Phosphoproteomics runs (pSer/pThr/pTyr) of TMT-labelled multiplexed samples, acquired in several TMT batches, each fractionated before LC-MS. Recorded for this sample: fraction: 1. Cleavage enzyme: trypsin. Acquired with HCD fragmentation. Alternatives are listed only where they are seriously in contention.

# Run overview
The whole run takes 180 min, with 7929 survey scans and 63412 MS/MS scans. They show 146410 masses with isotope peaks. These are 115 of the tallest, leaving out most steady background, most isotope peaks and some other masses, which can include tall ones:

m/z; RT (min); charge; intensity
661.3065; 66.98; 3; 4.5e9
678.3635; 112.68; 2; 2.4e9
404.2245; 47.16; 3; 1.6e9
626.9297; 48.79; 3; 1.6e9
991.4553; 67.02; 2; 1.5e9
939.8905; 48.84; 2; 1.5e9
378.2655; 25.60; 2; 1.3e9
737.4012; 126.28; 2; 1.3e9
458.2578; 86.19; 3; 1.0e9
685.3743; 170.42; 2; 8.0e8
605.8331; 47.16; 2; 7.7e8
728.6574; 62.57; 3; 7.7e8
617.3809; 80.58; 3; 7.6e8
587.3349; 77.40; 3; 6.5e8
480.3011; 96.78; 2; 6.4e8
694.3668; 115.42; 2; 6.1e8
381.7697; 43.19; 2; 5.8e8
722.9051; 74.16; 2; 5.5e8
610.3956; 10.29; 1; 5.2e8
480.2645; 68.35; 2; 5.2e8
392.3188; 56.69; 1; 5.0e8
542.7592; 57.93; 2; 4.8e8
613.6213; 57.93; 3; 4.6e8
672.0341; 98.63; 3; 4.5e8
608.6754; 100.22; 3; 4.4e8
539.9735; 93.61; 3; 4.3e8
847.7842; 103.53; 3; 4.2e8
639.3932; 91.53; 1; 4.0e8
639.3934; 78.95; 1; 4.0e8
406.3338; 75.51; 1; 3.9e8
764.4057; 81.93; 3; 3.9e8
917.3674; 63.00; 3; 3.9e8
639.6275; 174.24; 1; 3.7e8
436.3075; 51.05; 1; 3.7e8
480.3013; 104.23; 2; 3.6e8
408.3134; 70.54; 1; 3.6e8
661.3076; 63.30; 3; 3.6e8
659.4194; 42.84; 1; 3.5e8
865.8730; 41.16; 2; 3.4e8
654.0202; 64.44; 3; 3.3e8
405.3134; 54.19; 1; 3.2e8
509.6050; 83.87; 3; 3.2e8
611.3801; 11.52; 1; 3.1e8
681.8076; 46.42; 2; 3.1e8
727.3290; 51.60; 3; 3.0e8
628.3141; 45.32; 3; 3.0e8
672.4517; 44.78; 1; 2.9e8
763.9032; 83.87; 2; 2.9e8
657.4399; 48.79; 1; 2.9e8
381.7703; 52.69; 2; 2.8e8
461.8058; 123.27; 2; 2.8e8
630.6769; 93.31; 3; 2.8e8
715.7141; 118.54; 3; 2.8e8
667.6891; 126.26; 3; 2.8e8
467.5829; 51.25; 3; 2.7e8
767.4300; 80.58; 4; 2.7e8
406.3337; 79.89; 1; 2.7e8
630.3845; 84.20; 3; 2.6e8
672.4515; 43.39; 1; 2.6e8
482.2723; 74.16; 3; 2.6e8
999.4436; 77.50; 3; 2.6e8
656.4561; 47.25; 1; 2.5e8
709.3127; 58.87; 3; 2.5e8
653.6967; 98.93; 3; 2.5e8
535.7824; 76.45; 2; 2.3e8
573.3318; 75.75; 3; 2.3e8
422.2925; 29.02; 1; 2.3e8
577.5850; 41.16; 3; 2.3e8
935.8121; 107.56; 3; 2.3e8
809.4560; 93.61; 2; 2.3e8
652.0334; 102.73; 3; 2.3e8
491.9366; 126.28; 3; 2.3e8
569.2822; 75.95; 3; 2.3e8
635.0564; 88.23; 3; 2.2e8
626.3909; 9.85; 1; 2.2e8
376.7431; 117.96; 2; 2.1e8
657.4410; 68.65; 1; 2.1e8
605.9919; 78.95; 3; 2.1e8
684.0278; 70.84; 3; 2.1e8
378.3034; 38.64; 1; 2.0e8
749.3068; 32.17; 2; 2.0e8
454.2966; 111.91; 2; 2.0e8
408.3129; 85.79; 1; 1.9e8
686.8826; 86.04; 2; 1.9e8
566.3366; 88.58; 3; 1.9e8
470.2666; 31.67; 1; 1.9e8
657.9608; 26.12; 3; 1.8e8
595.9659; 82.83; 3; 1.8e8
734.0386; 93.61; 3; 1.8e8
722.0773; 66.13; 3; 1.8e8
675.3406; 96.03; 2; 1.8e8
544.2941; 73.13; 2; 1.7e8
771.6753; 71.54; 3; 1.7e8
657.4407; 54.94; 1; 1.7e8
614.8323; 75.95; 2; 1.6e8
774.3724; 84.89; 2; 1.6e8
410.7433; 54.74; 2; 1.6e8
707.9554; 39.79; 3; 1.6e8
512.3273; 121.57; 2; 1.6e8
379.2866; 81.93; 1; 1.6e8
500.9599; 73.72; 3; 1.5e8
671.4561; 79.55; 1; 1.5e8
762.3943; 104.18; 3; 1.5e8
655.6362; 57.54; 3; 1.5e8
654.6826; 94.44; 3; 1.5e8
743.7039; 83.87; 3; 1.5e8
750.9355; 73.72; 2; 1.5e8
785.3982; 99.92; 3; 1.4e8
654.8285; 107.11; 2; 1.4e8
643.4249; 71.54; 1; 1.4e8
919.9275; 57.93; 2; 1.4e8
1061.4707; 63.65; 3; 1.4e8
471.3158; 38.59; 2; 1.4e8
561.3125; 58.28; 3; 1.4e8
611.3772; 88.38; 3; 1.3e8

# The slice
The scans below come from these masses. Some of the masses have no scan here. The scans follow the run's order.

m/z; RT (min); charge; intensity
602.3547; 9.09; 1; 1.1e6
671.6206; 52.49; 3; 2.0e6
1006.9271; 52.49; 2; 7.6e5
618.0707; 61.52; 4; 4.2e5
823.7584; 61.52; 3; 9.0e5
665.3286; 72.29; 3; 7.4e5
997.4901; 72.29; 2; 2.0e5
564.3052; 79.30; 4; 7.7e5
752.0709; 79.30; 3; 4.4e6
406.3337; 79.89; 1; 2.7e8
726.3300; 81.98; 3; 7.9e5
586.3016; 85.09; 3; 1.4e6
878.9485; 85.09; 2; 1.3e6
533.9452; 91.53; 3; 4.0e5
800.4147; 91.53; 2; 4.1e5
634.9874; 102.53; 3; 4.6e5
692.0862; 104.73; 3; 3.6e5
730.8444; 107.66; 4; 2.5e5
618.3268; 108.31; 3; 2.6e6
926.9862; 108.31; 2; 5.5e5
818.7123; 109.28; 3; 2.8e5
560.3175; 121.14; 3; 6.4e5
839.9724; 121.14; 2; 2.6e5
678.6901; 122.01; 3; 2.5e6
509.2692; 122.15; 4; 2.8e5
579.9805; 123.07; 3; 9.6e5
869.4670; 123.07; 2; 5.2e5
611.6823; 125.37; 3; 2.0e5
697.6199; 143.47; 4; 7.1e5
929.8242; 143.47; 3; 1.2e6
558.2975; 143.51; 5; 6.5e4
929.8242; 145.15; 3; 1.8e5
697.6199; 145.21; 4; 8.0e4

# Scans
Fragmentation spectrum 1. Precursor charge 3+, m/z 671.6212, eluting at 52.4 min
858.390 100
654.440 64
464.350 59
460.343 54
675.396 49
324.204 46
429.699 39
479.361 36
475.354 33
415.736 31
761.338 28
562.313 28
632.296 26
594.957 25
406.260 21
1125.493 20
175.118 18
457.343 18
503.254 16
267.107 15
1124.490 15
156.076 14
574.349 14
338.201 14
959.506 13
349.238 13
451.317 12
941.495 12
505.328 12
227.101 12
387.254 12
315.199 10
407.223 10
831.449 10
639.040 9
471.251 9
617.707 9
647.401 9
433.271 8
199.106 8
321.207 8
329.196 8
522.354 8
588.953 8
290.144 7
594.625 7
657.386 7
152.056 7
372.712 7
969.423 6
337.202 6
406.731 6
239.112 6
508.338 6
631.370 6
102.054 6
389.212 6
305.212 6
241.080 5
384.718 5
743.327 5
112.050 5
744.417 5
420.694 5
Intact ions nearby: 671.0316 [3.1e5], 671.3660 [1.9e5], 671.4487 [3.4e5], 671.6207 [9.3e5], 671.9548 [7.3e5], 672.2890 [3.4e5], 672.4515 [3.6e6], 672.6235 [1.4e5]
Peaks accounted for:
m/z 175.118: y1
m/z 290.144: y2
m/z 389.212: y3
m/z 503.254: y4
m/z 632.296: y5
m/z 761.338: y6
m/z 858.390: y7
m/z 429.699: y7(2+)
m/z 406.260: b1
m/z 505.328: b2
m/z 743.327: y6-18
m/z 420.694: y7-18(2+)
m/z 969.423: y8-17
m/z 574.349: b3-98
m/z 675.396: b4-98
m/z 102.054: imm. E
m/z 305.212: intact tag
Matches: {"[+304.2071]-TVS[+79.9663]TSS[+79.9663]QPEENVDR": 0.45, "[+304.2071]-TVS[+79.9663]TS[+79.9663]SQPEENVDR": 0.35, "[+304.2071]-TVST[+79.9663]SS[+79.9663]QPEENVDR": 0.10, "[+304.2071]-TVST[+79.9663]S[+79.9663]SQPEENVDR": 0.05}
Positional isomers that this scan does not fully resolve.

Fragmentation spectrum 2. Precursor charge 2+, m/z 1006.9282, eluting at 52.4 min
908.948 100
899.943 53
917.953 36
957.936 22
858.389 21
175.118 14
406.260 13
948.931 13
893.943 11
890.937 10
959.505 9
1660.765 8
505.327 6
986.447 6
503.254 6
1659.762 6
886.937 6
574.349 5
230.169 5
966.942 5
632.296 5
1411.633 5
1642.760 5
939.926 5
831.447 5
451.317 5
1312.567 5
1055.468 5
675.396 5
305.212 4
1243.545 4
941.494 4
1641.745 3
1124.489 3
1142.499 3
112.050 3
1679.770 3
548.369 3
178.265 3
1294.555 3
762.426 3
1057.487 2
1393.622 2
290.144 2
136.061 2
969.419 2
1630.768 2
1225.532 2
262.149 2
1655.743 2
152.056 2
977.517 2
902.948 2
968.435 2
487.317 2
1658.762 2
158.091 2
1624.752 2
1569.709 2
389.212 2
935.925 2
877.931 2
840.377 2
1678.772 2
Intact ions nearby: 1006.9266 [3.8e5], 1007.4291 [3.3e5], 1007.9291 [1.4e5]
Peaks accounted for:
m/z 175.118: y1
m/z 290.144: y2
m/z 389.212: y3
m/z 503.254: y4
m/z 632.296: y5
m/z 858.389: y7
m/z 986.447: y8
m/z 406.260: b1
m/z 505.327: b2
m/z 158.091: y1-17
m/z 840.377: y7-18
m/z 968.435: y8-18
m/z 969.419: y8-17
m/z 1055.468: y9-98
m/z 1142.499: y10-98
m/z 1243.545: y11-98
m/z 487.317: b2-18
m/z 574.349: b3-98
m/z 675.396: b4-98
m/z 762.426: b5-98
m/z 1057.487: b7-98
m/z 957.936: p-98(2+)
m/z 305.212: intact tag
Matches: {"[+304.2071]-TVS[+79.9663]TSS[+79.9663]QPEENVDR": 0.98}

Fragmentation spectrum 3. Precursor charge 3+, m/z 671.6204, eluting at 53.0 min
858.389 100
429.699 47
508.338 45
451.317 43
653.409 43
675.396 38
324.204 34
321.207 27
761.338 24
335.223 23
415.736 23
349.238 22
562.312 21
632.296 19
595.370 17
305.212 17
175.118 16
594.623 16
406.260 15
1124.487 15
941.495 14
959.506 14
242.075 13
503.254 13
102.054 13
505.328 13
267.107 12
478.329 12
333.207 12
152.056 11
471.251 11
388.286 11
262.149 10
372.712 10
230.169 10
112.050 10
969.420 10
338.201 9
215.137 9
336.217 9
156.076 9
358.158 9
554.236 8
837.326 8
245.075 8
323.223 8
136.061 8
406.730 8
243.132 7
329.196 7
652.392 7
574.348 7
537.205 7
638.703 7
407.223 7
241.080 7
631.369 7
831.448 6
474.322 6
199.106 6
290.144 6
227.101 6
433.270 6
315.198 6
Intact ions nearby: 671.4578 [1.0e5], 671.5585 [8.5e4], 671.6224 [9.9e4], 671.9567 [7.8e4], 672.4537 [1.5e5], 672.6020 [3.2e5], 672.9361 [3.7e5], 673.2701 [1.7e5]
Peaks accounted for:
m/z 175.118: y1
m/z 290.144: y2
m/z 503.254: y4
m/z 632.296: y5
m/z 761.338: y6
m/z 858.389: y7
m/z 429.699: y7(2+)
m/z 406.260: b1
m/z 505.328: b2
m/z 969.420: y8-17
m/z 574.348: b3-98
m/z 675.396: b4-98
m/z 102.054: imm. E
m/z 305.212: intact tag
Matches: {"[+304.2071]-TVS[+79.9663]TSS[+79.9663]QPEENVDR": 0.40, "[+304.2071]-TVS[+79.9663]TS[+79.9663]SQPEENVDR": 0.35, "[+304.2071]-TVST[+79.9663]SS[+79.9663]QPEENVDR": 0.10, "[+304.2071]-TVST[+79.9663]S[+79.9663]SQPEENVDR": 0.10}
Positional isomers that this scan does not fully resolve.

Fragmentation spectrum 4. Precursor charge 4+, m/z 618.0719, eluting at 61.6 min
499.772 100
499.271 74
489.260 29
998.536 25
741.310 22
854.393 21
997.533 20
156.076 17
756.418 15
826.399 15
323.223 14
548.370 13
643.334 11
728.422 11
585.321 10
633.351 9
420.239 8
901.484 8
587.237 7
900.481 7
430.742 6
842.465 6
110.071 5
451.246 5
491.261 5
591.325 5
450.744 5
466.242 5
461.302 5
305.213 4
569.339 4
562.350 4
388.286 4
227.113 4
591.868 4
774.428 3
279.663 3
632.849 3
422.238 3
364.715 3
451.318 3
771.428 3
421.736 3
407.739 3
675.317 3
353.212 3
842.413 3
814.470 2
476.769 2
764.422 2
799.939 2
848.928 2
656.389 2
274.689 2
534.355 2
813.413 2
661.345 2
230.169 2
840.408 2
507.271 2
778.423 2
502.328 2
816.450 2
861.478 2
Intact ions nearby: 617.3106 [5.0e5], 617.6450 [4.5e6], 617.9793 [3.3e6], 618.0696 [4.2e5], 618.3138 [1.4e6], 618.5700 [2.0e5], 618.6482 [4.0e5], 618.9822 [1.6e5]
Peaks accounted for:
m/z 451.318: y1
m/z 548.370: y2
m/z 274.689: y2(2+)
m/z 534.355: y4(2+)
m/z 591.868: y5(2+)
m/z 656.389: y6(2+)
m/z 778.423: y8(2+)
m/z 461.302: b2
m/z 562.350: b3
m/z 816.450: b6-98
m/z 305.213: intact tag
Matches: {"[+304.2071]-GVTGS[+79.9663]QDEEDSK[+304.2071]PK[+304.2071]": 0.85}

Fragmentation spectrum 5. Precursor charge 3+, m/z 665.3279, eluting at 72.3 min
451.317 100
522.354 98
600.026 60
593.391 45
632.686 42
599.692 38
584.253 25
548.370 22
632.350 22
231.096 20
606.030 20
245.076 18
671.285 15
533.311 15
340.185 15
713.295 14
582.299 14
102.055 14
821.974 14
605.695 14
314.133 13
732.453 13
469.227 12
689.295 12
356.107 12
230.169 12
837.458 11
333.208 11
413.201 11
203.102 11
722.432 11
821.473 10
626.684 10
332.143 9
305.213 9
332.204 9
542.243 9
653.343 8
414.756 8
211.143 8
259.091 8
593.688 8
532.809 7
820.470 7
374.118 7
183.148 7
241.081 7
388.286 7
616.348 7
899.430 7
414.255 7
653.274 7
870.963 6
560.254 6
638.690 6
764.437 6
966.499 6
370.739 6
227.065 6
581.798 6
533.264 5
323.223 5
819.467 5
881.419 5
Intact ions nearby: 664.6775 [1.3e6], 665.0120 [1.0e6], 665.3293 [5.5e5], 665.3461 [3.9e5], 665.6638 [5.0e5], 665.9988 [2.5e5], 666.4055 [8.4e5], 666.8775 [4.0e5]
Peaks accounted for:
m/z 451.317: y1
m/z 522.354: y2
m/z 593.391: y3
m/z 722.432: y4
m/z 837.458: y5
m/z 966.499: y6
m/z 653.343: y9(2+)
m/z 231.096: b2
m/z 332.143: b3
m/z 560.254: b5
m/z 689.295: b6
m/z 899.430: b8
m/z 314.133: b3-18
m/z 413.201: b4-18
m/z 542.243: b5-18
m/z 671.285: b6-18
m/z 881.419: b8-18
m/z 203.102: a2
m/z 183.148: PL-28 internal
m/z 211.143: PL internal
m/z 227.065: ED-18 internal
m/z 241.081: EE-18 internal
m/z 245.076: ED internal
m/z 259.091: EE internal
m/z 340.185: EPL internal
m/z 356.107: EED-18 internal
m/z 374.118: EED internal
m/z 469.227: EEPL internal
m/z 584.253: PLEED internal
m/z 713.295: PLEEDE internal
m/z 102.055: imm. E
m/z 305.213: intact tag
Matches: {"TETVEEPLEEDEAAK[+304.2071]": 0.99}

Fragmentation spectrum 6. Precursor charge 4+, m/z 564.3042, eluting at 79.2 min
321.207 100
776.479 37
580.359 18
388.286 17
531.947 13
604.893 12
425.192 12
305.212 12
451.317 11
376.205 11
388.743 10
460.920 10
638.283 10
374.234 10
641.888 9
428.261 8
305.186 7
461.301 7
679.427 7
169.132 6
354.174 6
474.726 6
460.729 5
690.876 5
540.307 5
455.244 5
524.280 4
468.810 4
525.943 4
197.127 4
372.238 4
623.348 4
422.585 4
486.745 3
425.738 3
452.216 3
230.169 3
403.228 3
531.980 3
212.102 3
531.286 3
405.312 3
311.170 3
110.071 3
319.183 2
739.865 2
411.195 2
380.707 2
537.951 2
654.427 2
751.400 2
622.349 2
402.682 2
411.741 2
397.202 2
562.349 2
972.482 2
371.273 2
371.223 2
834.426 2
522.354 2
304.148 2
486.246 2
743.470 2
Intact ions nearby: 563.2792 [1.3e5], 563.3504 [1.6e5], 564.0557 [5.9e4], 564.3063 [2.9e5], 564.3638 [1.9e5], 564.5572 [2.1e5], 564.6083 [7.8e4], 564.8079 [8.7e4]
Peaks accounted for:
m/z 451.317: y1
m/z 580.359: y2
m/z 679.427: y3
m/z 776.479: y4
m/z 388.743: y4(2+)
m/z 604.893: y5(2+)
m/z 654.427: y6(2+)
m/z 739.865: b7(2+)
m/z 562.349: y2-18
m/z 638.283: b3-98
m/z 690.876: b7-98(2+)
m/z 311.170: PNV internal
m/z 743.470: PNVK[+304.2071] internal
m/z 305.212: intact tag
Matches: {"[+304.2071]-S[+79.9663]PS[+79.9663]PNVK[+304.2071]PVEK[+304.2071]": 0.98}

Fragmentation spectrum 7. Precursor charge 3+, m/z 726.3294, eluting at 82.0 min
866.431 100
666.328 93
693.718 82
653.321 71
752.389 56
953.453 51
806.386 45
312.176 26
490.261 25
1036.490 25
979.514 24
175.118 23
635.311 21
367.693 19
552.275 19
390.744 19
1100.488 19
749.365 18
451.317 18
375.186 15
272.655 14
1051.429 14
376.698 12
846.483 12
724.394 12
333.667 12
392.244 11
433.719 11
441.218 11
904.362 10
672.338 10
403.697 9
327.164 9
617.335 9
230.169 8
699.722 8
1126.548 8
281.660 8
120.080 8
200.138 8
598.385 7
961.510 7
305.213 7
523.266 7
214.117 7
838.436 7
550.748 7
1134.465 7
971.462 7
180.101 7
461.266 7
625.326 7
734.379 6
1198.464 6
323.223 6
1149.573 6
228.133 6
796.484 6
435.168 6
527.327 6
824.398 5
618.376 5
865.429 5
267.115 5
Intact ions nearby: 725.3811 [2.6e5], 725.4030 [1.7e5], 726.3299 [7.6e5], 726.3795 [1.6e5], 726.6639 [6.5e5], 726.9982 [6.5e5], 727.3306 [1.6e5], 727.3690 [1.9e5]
Peaks accounted for:
m/z 175.118: y1
m/z 312.176: y2
m/z 441.218: y3
m/z 666.328: y5
m/z 333.667: y5(2+)
m/z 904.362: y7
m/z 1051.429: y8
m/z 1198.464: y9
m/z 392.244: b1
m/z 552.275: b2
m/z 653.321: b3
m/z 752.389: b4
m/z 866.431: b5
m/z 979.514: b6
m/z 1126.548: b7
m/z 749.365: y6-98
m/z 375.186: y6-98(2+)
m/z 806.386: y7-98
m/z 403.697: y7-98(2+)
m/z 953.453: y8-98
m/z 1100.488: y9-98
m/z 1134.465: y9-64
m/z 550.748: y9-98(2+)
m/z 635.311: b3-18
m/z 734.379: b4-18
m/z 961.510: b6-18
m/z 625.326: a3
m/z 724.394: a4
m/z 838.436: a5
m/z 200.138: NI-28 internal
m/z 214.117: VN internal
m/z 228.133: NI internal
m/z 120.080: imm. F
m/z 305.213: intact tag
Matches: {"[+304.2071]-SC[+57.0215]TVNIM[+15.9949]FGT[+79.9663]PQEHR": 0.99}

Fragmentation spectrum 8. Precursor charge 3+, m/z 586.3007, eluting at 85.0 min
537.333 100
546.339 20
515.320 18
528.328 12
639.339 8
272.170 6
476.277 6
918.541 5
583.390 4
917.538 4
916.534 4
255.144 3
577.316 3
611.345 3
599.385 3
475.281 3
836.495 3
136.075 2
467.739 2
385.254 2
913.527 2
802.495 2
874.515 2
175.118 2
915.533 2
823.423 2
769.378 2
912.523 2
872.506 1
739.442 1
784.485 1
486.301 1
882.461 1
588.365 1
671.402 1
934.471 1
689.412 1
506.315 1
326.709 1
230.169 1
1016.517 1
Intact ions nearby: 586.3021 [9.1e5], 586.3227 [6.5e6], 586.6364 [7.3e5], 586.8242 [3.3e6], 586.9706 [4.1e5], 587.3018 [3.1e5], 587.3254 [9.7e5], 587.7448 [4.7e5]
Peaks accounted for:
m/z 175.118: y1
m/z 583.390: y5
m/z 934.471: y8
m/z 467.739: y8(2+)
m/z 476.277: b2
m/z 639.339: b3
m/z 823.423: b5
m/z 326.709: y6-98(2+)
m/z 739.442: y7-98
m/z 836.495: y8-98
m/z 611.345: a3
m/z 136.075: imm. Y
Matches: {"[+304.2071]-GNYPSPSS[+79.9663]PVIVR": 0.85}

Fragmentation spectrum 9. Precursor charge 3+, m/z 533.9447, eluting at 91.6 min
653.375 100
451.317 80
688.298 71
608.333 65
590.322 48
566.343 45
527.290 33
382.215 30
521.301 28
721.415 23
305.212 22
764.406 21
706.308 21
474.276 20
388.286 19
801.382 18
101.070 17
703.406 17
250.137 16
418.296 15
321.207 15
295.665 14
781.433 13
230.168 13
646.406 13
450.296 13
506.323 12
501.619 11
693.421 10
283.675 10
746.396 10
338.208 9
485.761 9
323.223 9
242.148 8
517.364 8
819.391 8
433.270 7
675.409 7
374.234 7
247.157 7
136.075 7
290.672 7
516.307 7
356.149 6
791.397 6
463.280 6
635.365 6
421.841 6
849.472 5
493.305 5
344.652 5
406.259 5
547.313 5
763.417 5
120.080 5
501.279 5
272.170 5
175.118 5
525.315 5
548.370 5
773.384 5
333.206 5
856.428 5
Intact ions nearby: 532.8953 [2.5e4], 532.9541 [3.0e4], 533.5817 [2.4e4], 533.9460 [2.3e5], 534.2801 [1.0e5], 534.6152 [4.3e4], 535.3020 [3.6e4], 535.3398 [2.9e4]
Peaks accounted for:
m/z 451.317: y1
m/z 566.343: y2
m/z 283.675: y2(2+)
m/z 653.375: y3
m/z 781.433: y4
m/z 706.308: b3
m/z 819.391: b4
m/z 635.365: y3-18
m/z 763.417: y4-18
m/z 764.406: y4-17
m/z 382.215: y4-18(2+)
m/z 521.301: b2-98
m/z 608.333: b3-98
m/z 688.298: b3-18
m/z 721.415: b4-98
m/z 801.382: b4-18
m/z 849.472: b5-98
m/z 791.397: a4
m/z 242.148: LQ internal
m/z 101.070: imm. Q
m/z 120.080: imm. F
m/z 305.212: intact tag
Matches: {"[+304.2071]-S[+79.9663]FSLQSDK[+304.2071]": 0.98}

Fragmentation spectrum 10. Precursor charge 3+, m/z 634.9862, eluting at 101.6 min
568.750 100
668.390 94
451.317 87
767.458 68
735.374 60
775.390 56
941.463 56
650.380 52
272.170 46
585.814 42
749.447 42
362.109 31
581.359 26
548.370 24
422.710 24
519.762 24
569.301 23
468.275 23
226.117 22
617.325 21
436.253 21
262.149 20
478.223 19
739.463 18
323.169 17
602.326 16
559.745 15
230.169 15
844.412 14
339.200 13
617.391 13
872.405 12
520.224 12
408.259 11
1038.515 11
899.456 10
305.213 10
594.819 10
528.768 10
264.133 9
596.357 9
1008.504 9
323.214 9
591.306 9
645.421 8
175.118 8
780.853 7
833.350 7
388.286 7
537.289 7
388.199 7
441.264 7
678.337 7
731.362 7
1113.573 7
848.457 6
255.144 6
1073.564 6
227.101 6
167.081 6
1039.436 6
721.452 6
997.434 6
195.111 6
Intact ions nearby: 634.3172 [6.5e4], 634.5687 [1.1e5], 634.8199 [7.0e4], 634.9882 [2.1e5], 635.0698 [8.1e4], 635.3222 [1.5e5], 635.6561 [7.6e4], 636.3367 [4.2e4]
Peaks accounted for:
m/z 175.118: y1
m/z 262.149: y2
m/z 478.223: y4
m/z 591.306: y5
m/z 678.337: y6
m/z 775.390: y7
m/z 388.199: y7(2+)
m/z 1039.436: y9
m/z 520.224: y9(2+)
m/z 568.750: y10(2+)
m/z 468.275: b1
m/z 581.359: b2
m/z 668.390: b3
m/z 767.458: b4
m/z 844.412: y8-98
m/z 422.710: y8-98(2+)
m/z 941.463: y9-98
m/z 1038.515: y10-98
m/z 519.762: y10-98(2+)
m/z 559.745: y10-18(2+)
m/z 650.380: b3-18
m/z 749.447: b4-18
m/z 739.463: a4
m/z 602.326: p-98(3+)
m/z 195.111: PP internal
m/z 362.109: PPS[+79.9663] internal
m/z 305.213: intact tag
Matches: {"[+304.2071]-YLSVPPS[+79.9663]PSISESR": 0.99}

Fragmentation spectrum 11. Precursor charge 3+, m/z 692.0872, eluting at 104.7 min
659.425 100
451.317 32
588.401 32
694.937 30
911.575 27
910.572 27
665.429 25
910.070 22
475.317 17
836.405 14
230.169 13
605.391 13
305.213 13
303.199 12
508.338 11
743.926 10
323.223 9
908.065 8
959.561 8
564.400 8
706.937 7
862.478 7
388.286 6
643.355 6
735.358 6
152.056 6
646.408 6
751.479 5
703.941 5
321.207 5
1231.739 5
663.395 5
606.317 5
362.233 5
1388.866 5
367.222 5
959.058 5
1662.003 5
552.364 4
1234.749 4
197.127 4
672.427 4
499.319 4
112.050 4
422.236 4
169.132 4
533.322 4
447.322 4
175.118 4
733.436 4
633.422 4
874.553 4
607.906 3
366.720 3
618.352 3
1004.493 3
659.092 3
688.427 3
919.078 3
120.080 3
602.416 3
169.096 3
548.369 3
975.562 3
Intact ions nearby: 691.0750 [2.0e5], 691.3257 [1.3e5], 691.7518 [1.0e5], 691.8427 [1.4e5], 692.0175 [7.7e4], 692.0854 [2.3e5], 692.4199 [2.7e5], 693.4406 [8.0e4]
Peaks accounted for:
m/z 451.317: y1
m/z 564.400: y2
m/z 743.926: y7(2+)
m/z 362.233: b1
m/z 475.317: b2
m/z 588.401: b3
m/z 607.906: b6(2+)
m/z 672.427: b7(2+)
m/z 633.422: y3-98
m/z 646.408: y6-98(2+)
m/z 1388.866: y7-98
m/z 694.937: y7-98(2+)
m/z 751.479: y8-98(2+)
m/z 706.937: b8-98(2+)
m/z 447.322: a2
m/z 659.425: p-98(3+)
m/z 305.213: intact tag
Matches: {"[+304.2071]-GILPPK[+304.2071]ES[+79.9663]LK[+304.2071]": 0.99}

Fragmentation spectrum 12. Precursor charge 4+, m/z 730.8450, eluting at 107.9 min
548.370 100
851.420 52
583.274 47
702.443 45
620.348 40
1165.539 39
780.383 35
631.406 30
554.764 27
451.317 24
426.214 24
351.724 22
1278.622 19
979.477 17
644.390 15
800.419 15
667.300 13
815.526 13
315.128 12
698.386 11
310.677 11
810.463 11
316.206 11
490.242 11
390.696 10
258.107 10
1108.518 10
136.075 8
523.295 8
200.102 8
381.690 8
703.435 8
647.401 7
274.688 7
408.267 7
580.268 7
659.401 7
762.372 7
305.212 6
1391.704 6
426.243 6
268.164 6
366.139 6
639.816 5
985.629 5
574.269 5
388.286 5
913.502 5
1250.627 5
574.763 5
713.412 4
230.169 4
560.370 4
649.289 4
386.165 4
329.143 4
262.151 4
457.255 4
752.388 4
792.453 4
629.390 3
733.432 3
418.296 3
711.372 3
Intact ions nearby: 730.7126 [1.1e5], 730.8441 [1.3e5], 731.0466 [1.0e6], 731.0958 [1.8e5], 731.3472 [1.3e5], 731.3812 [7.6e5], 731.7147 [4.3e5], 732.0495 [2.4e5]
Peaks accounted for: no assignments
Matches: unassigned

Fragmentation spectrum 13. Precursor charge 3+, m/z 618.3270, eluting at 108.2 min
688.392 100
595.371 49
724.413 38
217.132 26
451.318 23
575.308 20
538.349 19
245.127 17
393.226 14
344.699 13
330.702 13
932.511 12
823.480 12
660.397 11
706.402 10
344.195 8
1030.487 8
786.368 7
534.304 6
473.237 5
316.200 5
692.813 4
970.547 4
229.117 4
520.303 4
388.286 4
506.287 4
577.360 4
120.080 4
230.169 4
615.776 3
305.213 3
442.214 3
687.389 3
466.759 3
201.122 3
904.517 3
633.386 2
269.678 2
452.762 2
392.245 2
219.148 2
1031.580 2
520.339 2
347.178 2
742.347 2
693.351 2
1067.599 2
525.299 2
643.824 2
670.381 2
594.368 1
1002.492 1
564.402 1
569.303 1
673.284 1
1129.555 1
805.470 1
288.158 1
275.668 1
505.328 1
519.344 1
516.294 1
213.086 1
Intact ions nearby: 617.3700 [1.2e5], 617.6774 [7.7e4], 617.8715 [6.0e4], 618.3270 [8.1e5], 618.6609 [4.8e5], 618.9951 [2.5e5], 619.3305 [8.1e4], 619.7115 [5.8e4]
Peaks accounted for:
m/z 451.318: y1
m/z 538.349: y2
m/z 269.678: y2(2+)
m/z 595.371: y3
m/z 724.413: y4
m/z 823.480: y5
m/z 970.547: y6
m/z 1067.599: y7
m/z 534.304: y7(2+)
m/z 392.245: b1
m/z 506.287: b2
m/z 673.284: b3
m/z 786.368: b4
m/z 1030.487: b6
m/z 1129.555: b7
m/z 520.339: y2-18
m/z 577.360: y3-18
m/z 706.402: y4-18
m/z 805.470: y5-18
m/z 525.299: y7-18(2+)
m/z 575.308: b3-98
m/z 688.392: b4-98
m/z 932.511: b6-98
m/z 1031.580: b7-98
m/z 1002.492: a6
m/z 201.122: VE-28 internal
m/z 217.132: PF-28 internal
m/z 229.117: VE internal
m/z 245.127: PF internal
m/z 344.195: PFV internal
m/z 473.237: PFVE internal
m/z 120.080: imm. F
m/z 305.213: intact tag
Matches: {"[+304.2071]-SNS[+79.9663]LPFVEGSK[+304.2071]": 0.99}

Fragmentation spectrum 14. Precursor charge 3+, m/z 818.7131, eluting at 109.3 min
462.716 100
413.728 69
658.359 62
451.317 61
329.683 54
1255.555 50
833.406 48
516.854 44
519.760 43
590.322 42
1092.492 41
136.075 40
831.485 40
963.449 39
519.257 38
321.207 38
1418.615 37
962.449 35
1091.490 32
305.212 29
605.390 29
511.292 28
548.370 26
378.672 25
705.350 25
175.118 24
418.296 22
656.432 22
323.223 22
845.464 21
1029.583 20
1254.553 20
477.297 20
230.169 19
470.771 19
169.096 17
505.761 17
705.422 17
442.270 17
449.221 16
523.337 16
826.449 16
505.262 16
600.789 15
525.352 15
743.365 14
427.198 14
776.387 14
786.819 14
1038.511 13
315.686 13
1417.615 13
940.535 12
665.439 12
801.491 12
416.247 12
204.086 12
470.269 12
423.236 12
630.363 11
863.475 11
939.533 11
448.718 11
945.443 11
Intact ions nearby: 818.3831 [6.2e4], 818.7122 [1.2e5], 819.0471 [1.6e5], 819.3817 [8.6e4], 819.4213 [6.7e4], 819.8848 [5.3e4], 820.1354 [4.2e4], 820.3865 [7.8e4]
Peaks accounted for:
m/z 175.118: y1
m/z 590.322: y5
m/z 705.350: y6
m/z 776.387: y7
m/z 833.406: y8
m/z 962.449: y9
m/z 1091.490: y10
m/z 1254.553: y11
m/z 1417.615: y12
m/z 442.270: b1
m/z 378.672: b3(2+)
m/z 427.198: b4(2+)
m/z 462.716: b5(2+)
m/z 519.257: b6(2+)
m/z 600.789: b7(2+)
m/z 511.292: b2-98
m/z 658.359: b3-98
m/z 329.683: b3-98(2+)
m/z 826.449: b5-98
m/z 413.728: b5-98(2+)
m/z 939.533: b6-98
m/z 470.269: b6-98(2+)
m/z 169.096: PA internal
m/z 136.075: imm. Y
m/z 305.212: intact tag
m/z 519.760: b6(2+) iso1
m/z 940.535: b6-98 iso1
m/z 963.449: y9 iso1
m/z 1092.492: y10 iso1
Matches: {"[+304.2071]-HS[+79.9663]FPALYYEEGADSLSQR": 0.98}

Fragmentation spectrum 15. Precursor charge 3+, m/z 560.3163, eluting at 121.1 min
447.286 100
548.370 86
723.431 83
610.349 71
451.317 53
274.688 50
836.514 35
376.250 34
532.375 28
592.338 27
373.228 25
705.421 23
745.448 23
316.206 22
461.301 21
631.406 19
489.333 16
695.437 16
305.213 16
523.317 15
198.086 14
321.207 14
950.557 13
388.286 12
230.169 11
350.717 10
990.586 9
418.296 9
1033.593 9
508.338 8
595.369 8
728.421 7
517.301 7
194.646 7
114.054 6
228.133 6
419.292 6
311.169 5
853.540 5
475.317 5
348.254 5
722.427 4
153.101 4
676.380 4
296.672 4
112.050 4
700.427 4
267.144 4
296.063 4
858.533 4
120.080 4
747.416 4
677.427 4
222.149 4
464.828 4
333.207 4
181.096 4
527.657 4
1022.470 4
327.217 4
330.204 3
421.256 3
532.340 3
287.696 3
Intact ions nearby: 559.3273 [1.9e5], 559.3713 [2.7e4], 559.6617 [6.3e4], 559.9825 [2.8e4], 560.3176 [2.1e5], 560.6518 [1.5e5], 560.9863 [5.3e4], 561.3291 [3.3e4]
Peaks accounted for:
m/z 451.317: y1
m/z 548.370: y2
m/z 274.688: y2(2+)
m/z 376.250: b1
m/z 523.317: b2
m/z 610.349: b3
m/z 723.431: b4
m/z 836.514: b5
m/z 950.557: b6
m/z 631.406: y3-98
m/z 316.206: y3-98(2+)
m/z 745.448: y4-98
m/z 373.228: y4-98(2+)
m/z 858.533: y5-98
m/z 592.338: b3-18
m/z 705.421: b4-18
m/z 1033.593: b7-98
m/z 348.254: a1
m/z 695.437: a4
m/z 527.657: p-98(3+)
m/z 228.133: LN internal
m/z 296.063: NT[+79.9663] internal
m/z 120.080: imm. F
m/z 305.213: intact tag
Matches: {"[+304.2071]-AFSILNT[+79.9663]PK[+304.2071]": 0.99}

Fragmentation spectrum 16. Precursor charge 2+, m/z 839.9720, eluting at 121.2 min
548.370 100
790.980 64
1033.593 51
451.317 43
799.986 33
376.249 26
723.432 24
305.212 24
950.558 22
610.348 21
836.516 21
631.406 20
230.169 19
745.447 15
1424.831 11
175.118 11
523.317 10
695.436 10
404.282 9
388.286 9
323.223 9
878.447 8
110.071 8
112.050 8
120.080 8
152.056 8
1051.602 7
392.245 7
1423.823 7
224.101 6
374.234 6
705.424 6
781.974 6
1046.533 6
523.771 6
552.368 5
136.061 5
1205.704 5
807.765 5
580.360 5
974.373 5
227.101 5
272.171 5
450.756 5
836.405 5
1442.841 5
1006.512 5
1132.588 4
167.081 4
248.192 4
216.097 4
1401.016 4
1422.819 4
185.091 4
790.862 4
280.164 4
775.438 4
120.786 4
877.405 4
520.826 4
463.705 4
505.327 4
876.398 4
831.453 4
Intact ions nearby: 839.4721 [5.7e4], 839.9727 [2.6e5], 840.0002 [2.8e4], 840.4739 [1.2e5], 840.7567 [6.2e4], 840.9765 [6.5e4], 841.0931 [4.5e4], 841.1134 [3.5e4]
Same neutral mass as scan 15, in a different charge state and at about the same time. Shared peaks include scan 15's b1, b2, b3, b4, b5, b6, y1 and y2.
Peaks accounted for:
m/z 451.317: y1
m/z 548.370: y2
m/z 376.249: b1
m/z 523.317: b2
m/z 610.348: b3
m/z 723.432: b4
m/z 836.516: b5
m/z 950.558: b6
m/z 631.406: y3-98
m/z 745.447: y4-98
m/z 1205.704: y8-98
m/z 705.424: b4-18
m/z 1033.593: b7-98
m/z 695.436: a4
m/z 790.980: p-98(2+)
m/z 831.453: p-17(2+)
m/z 120.080: imm. F
m/z 305.212: intact tag
Matches: {"[+304.2071]-AFSILNT[+79.9663]PK[+304.2071]": 0.99}

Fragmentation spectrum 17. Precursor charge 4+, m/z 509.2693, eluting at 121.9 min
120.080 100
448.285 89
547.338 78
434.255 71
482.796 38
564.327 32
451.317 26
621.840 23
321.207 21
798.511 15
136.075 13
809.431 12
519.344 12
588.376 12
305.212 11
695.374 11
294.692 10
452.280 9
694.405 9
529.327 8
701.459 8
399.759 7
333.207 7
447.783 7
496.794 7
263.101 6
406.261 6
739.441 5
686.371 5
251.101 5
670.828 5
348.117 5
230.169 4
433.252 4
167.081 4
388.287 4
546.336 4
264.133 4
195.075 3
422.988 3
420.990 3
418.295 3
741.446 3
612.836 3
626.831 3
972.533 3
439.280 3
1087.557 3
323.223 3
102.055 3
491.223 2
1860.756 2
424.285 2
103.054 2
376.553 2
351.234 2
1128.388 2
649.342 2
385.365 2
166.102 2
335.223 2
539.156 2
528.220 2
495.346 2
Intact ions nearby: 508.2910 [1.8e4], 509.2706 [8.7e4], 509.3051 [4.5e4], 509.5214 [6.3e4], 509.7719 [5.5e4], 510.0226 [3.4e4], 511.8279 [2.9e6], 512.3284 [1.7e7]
Peaks accounted for:
m/z 451.317: y1
m/z 588.376: y2
m/z 294.692: y2(2+)
m/z 701.459: y3
m/z 351.234: y3(2+)
m/z 798.511: y4
m/z 399.759: y4(2+)
m/z 448.285: y5(2+)
m/z 670.828: y8(2+)
m/z 434.255: b1
m/z 547.338: b2
m/z 694.405: b3
m/z 809.431: b4
m/z 482.796: y6-98(2+)
m/z 564.327: y7-98(2+)
m/z 621.840: y8-98(2+)
m/z 695.374: y9-98(2+)
m/z 529.327: b2-18
m/z 406.261: a1
m/z 519.344: a2
m/z 263.101: FD internal
m/z 102.055: imm. E
m/z 120.080: imm. F
m/z 136.075: imm. Y
m/z 305.212: intact tag
Matches: {"[+304.2071]-ELFDYS[+79.9663]PPLHK[+304.2071]": 0.99}

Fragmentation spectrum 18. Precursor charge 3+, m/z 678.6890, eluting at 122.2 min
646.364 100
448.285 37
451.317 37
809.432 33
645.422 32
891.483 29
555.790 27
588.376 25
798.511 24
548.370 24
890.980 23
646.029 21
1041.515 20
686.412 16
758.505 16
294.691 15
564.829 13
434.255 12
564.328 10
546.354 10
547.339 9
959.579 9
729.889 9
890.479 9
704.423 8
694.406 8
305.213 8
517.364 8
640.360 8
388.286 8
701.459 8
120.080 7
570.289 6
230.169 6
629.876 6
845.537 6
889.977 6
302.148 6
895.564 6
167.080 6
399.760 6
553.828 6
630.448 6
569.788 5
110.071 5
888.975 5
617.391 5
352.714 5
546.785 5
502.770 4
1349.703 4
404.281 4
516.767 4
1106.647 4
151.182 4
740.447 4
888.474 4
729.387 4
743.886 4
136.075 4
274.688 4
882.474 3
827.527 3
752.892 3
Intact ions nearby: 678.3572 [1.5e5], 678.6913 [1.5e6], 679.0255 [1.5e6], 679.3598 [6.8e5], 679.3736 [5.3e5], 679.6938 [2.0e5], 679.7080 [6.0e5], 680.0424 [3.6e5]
The same neutral mass as scan 17, in a different charge state and at about the same time. Shared peaks include scan 17's b4, y1, y2, y2(2+), y3, y4, y4(2+) and y5(2+).
Peaks accounted for:
m/z 451.317: y1
m/z 588.376: y2
m/z 294.691: y2(2+)
m/z 701.459: y3
m/z 798.511: y4
m/z 399.760: y4(2+)
m/z 895.564: y5
m/z 448.285: y5(2+)
m/z 434.255: b1
m/z 547.339: b2
m/z 694.406: b3
m/z 809.432: b4
m/z 564.328: y7-98(2+)
m/z 1041.515: b6-98
m/z 646.029: p-98(3+)
m/z 110.071: imm. H
m/z 120.080: imm. F
m/z 136.075: imm. Y
m/z 305.213: intact tag
m/z 564.829: y7-98(2+) iso1
Matches: {"[+304.2071]-ELFDYS[+79.9663]PPLHK[+304.2071]": 0.99}

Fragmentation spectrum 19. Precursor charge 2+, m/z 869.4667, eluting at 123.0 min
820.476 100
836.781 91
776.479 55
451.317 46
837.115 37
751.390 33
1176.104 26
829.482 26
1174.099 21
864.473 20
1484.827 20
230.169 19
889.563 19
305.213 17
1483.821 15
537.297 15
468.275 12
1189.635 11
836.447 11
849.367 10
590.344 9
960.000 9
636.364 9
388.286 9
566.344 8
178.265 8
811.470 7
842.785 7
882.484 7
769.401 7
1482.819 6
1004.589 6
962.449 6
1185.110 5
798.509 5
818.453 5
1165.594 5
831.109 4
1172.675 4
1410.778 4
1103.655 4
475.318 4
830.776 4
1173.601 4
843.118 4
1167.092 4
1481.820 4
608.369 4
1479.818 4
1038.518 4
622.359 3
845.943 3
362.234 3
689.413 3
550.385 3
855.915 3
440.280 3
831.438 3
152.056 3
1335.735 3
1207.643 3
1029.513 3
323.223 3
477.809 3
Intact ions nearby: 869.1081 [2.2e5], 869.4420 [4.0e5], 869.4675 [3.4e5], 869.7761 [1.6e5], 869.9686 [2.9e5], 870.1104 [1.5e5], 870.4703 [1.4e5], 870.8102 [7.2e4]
Peaks accounted for:
m/z 451.317: y1
m/z 566.344: y2
m/z 776.479: y4
m/z 889.563: y5
m/z 1004.589: y6
m/z 1103.655: y7
m/z 468.275: b1
m/z 849.367: b4
m/z 962.449: b5
m/z 1172.675: y8-98
m/z 537.297: b2-98
m/z 636.364: b3-98
m/z 751.390: b4-98
m/z 864.473: b5-98
m/z 1189.635: b8-98
m/z 440.280: a1
m/z 820.476: p-98(2+)
m/z 305.213: intact tag
Matches: {"[+304.2071]-YS[+79.9663]VDIPLDK[+304.2071]": 0.99}

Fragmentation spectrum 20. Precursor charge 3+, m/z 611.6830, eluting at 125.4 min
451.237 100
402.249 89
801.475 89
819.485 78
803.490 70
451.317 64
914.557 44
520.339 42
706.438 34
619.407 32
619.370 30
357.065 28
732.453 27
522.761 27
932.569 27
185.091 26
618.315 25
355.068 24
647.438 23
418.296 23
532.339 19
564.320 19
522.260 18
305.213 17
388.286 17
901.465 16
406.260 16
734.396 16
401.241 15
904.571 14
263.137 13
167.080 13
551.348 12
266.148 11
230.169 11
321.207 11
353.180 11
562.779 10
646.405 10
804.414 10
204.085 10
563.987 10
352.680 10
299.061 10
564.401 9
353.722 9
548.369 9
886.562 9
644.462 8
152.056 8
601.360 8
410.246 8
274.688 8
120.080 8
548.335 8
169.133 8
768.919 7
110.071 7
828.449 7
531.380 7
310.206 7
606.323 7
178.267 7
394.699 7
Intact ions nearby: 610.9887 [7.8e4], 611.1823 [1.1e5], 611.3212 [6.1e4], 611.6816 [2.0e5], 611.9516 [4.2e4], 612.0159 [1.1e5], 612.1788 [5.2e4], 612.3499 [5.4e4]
Peaks accounted for:
m/z 451.317: y1
m/z 618.315: y2
m/z 804.414: y4
m/z 901.465: y5
m/z 451.237: y5(2+)
m/z 418.296: b1
m/z 532.339: b2
m/z 619.370: b3
m/z 732.453: b4
m/z 819.485: b5
m/z 932.569: b6
m/z 520.339: y2-98
m/z 619.407: y3-98
m/z 310.206: y3-98(2+)
m/z 706.438: y4-98
m/z 353.722: y4-98(2+)
m/z 803.490: y5-98
m/z 402.249: y5-98(2+)
m/z 601.360: b3-18
m/z 801.475: b5-18
m/z 914.557: b6-18
m/z 904.571: a6
m/z 167.080: PS-18 internal
m/z 185.091: PS internal
m/z 305.213: intact tag
Matches: {"[+304.2071]-LNSLSIPSVS[+79.9663]K[+304.2071]": 0.99}

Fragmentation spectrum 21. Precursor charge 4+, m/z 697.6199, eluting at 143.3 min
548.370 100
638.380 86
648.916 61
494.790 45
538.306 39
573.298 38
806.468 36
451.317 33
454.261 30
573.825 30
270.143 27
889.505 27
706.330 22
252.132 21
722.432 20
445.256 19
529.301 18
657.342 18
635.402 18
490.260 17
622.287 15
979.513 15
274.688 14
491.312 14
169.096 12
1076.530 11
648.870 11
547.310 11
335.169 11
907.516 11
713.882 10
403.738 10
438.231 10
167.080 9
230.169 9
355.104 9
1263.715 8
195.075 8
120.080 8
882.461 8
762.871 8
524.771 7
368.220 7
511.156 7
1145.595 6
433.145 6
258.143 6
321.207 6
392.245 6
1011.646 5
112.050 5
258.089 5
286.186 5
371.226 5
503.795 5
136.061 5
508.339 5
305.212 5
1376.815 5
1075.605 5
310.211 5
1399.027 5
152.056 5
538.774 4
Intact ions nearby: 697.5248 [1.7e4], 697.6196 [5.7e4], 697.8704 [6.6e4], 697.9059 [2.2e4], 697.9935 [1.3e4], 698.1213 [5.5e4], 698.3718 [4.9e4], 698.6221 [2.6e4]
Peaks accounted for:
m/z 451.317: y1
m/z 548.370: y2
m/z 274.688: y2(2+)
m/z 635.402: y3
m/z 722.432: y4
m/z 882.461: y5
m/z 979.513: y6
m/z 490.260: y6(2+)
m/z 622.287: y8(2+)
m/z 706.330: y10(2+)
m/z 762.871: y11(2+)
m/z 392.245: b1
m/z 491.312: b2
m/z 638.380: b3
m/z 806.468: b5
m/z 907.516: b6
m/z 1263.715: b10
m/z 1376.815: b11
m/z 524.771: y7-98(2+)
m/z 1145.595: y8-98
m/z 573.298: y8-98(2+)
m/z 657.342: y10-98(2+)
m/z 713.882: y11-98(2+)
m/z 889.505: b6-18
m/z 1075.605: b8-18
m/z 169.096: PA internal
m/z 252.132: PAT-18 internal
m/z 258.089: PC[+57.0215] internal
m/z 258.143: VSA internal
m/z 270.143: PAT internal
m/z 310.211: VLP internal
m/z 371.226: SAVL internal
m/z 433.145: PAPS[+79.9663] internal
m/z 120.080: imm. F
m/z 305.212: intact tag
Matches: {"[+304.2071]-SVFPATVSAVLPAPS[+79.9663]PC[+57.0215]SSPK[+304.2071]": 0.99}

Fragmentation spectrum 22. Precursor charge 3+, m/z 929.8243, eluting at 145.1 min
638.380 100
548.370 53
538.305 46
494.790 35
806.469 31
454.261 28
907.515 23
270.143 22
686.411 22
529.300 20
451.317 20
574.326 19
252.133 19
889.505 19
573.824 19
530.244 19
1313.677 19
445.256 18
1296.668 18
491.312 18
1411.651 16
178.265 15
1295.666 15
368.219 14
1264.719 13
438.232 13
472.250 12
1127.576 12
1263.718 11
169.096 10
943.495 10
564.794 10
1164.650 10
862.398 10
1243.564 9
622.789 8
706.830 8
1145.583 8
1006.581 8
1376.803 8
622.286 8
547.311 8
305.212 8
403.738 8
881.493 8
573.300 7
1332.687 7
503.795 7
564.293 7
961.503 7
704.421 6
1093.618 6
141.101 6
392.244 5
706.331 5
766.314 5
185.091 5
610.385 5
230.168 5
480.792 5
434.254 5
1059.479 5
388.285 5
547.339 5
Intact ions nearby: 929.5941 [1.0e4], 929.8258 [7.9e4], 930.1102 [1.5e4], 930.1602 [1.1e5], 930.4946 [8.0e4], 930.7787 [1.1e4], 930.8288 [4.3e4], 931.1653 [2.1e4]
The same neutral mass as scan 21, in a different charge state, but 2 min later. A modification may sit on another residue here, which would move the fragments between the two sites. The peaks in common include scan 21's b5, b6, b10, b11, y1, y2, y8(2+) and y10(2+).
Peaks accounted for:
m/z 451.317: y1
m/z 548.370: y2
m/z 1059.479: y6
m/z 530.244: y6(2+)
m/z 1243.564: y8
m/z 622.286: y8(2+)
m/z 1411.651: y10
m/z 706.331: y10(2+)
m/z 392.244: b1
m/z 491.312: b2
m/z 638.380: b3
m/z 806.469: b5
m/z 907.515: b6
m/z 1006.581: b7
m/z 1093.618: b8
m/z 1164.650: b9
m/z 1263.718: b10
m/z 1376.803: b11
m/z 704.421: y4-98
m/z 961.503: y6-98
m/z 1145.583: y8-98
m/z 573.300: y8-98(2+)
m/z 1313.677: y10-98
m/z 889.505: b6-18
m/z 610.385: a3
m/z 141.101: PA-28 internal
m/z 169.096: PA internal
m/z 185.091: PS internal
m/z 252.133: PAT-18 internal
m/z 270.143: PAT internal
m/z 305.212: intact tag
m/z 622.789: y8(2+) iso1
m/z 706.830: y10(2+) iso1
m/z 1264.719: b10 iso1
Matches: {"[+304.2071]-SVFPATVSAVLPAPSPC[+57.0215]SS[+79.9663]PK[+304.2071]": 0.80, "[+304.2071]-SVFPATVSAVLPAPSPC[+57.0215]S[+79.9663]SPK[+304.2071]": 0.20}
Positional isomers that this scan does not fully resolve.

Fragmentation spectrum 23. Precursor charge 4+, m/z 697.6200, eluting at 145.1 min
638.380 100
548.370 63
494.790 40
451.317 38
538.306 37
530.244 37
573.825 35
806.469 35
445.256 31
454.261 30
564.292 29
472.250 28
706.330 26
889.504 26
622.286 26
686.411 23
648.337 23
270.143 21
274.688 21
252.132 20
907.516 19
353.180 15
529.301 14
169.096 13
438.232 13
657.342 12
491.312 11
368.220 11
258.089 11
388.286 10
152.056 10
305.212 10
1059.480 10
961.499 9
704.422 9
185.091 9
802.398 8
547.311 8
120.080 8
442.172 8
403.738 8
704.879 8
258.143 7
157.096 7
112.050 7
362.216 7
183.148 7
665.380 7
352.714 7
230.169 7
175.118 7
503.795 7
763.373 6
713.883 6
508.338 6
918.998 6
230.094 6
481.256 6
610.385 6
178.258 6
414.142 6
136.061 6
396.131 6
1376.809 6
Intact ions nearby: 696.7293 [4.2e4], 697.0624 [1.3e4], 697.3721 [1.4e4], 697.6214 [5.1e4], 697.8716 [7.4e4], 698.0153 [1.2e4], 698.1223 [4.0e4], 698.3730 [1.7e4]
The same precursor as scan 21, but 2 min later. A modification may sit on another residue here, which would move the fragments between the two sites. The peaks in common include that scan's b5, b6, b11, y1, y2, y2(2+), y8(2+) and y10(2+).
Peaks accounted for:
m/z 451.317: y1
m/z 548.370: y2
m/z 274.688: y2(2+)
m/z 802.398: y4
m/z 1059.480: y6
m/z 530.244: y6(2+)
m/z 622.286: y8(2+)
m/z 706.330: y10(2+)
m/z 491.312: b2
m/z 638.380: b3
m/z 806.469: b5
m/z 907.516: b6
m/z 1376.809: b11
m/z 704.422: y4-98
m/z 352.714: y4-98(2+)
m/z 961.499: y6-98
m/z 481.256: y6-98(2+)
m/z 657.342: y10-98(2+)
m/z 713.883: y11-98(2+)
m/z 889.504: b6-18
m/z 610.385: a3
m/z 157.096: PS-28 internal
m/z 169.096: PA internal
m/z 185.091: PS internal
m/z 230.094: PC[+57.0215]-28 internal
m/z 252.132: PAT-18 internal
m/z 258.089: PC[+57.0215] internal
m/z 258.143: VSA internal
m/z 270.143: PAT internal
m/z 353.180: PAPS internal
m/z 442.172: PSPC[+57.0215] internal
m/z 120.080: imm. F
m/z 305.212: intact tag
Matches: {"[+304.2071]-SVFPATVSAVLPAPSPC[+57.0215]SS[+79.9663]PK[+304.2071]": 0.75, "[+304.2071]-SVFPATVSAVLPAPSPC[+57.0215]S[+79.9663]SPK[+304.2071]": 0.25}
Positional isomers that this scan does not fully resolve.

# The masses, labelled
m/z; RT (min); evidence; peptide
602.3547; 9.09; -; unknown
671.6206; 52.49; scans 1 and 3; [+304.2071]-TVS[+79.9663]TSS[+79.9663]QPEENVDR (site uncertain)
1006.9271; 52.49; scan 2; [+304.2071]-TVS[+79.9663]TSS[+79.9663]QPEENVDR
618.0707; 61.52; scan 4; [+304.2071]-GVTGS[+79.9663]QDEEDSK[+304.2071]PK[+304.2071]
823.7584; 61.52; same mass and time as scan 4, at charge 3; [+304.2071]-GVTGS[+79.9663]QDEEDSK[+304.2071]PK[+304.2071]
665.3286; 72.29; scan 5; TETVEEPLEEDEAAK[+304.2071]
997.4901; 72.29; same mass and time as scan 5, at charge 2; TETVEEPLEEDEAAK[+304.2071]
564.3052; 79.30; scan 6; [+304.2071]-S[+79.9663]PS[+79.9663]PNVK[+304.2071]PVEK[+304.2071]
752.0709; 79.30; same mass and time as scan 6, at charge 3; [+304.2071]-S[+79.9663]PS[+79.9663]PNVK[+304.2071]PVEK[+304.2071]
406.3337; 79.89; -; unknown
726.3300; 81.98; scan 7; [+304.2071]-SC[+57.0215]TVNIM[+15.9949]FGT[+79.9663]PQEHR
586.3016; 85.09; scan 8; [+304.2071]-GNYPSPSS[+79.9663]PVIVR
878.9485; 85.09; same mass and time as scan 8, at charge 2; [+304.2071]-GNYPSPSS[+79.9663]PVIVR
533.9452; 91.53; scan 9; [+304.2071]-S[+79.9663]FSLQSDK[+304.2071]
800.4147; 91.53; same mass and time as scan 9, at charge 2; [+304.2071]-S[+79.9663]FSLQSDK[+304.2071]
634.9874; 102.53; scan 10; [+304.2071]-YLSVPPS[+79.9663]PSISESR
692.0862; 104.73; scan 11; [+304.2071]-GILPPK[+304.2071]ES[+79.9663]LK[+304.2071]
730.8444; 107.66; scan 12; unknown
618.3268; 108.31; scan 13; [+304.2071]-SNS[+79.9663]LPFVEGSK[+304.2071]
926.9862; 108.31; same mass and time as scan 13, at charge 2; [+304.2071]-SNS[+79.9663]LPFVEGSK[+304.2071]
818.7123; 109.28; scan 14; [+304.2071]-HS[+79.9663]FPALYYEEGADSLSQR
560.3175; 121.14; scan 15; [+304.2071]-AFSILNT[+79.9663]PK[+304.2071]
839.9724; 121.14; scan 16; [+304.2071]-AFSILNT[+79.9663]PK[+304.2071]
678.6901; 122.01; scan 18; [+304.2071]-ELFDYS[+79.9663]PPLHK[+304.2071]
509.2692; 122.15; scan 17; [+304.2071]-ELFDYS[+79.9663]PPLHK[+304.2071]
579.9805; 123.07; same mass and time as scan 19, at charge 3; [+304.2071]-YS[+79.9663]VDIPLDK[+304.2071]
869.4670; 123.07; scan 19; [+304.2071]-YS[+79.9663]VDIPLDK[+304.2071]
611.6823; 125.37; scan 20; [+304.2071]-LNSLSIPSVS[+79.9663]K[+304.2071]
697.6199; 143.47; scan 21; [+304.2071]-SVFPATVSAVLPAPS[+79.9663]PC[+57.0215]SSPK[+304.2071]
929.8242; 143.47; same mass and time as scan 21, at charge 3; [+304.2071]-SVFPATVSAVLPAPS[+79.9663]PC[+57.0215]SSPK[+304.2071]
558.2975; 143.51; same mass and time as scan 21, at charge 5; [+304.2071]-SVFPATVSAVLPAPS[+79.9663]PC[+57.0215]SSPK[+304.2071]
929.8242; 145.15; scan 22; [+304.2071]-SVFPATVSAVLPAPSPC[+57.0215]SS[+79.9663]PK[+304.2071] (site uncertain)
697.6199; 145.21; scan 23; [+304.2071]-SVFPATVSAVLPAPSPC[+57.0215]SS[+79.9663]PK[+304.2071] (site uncertain)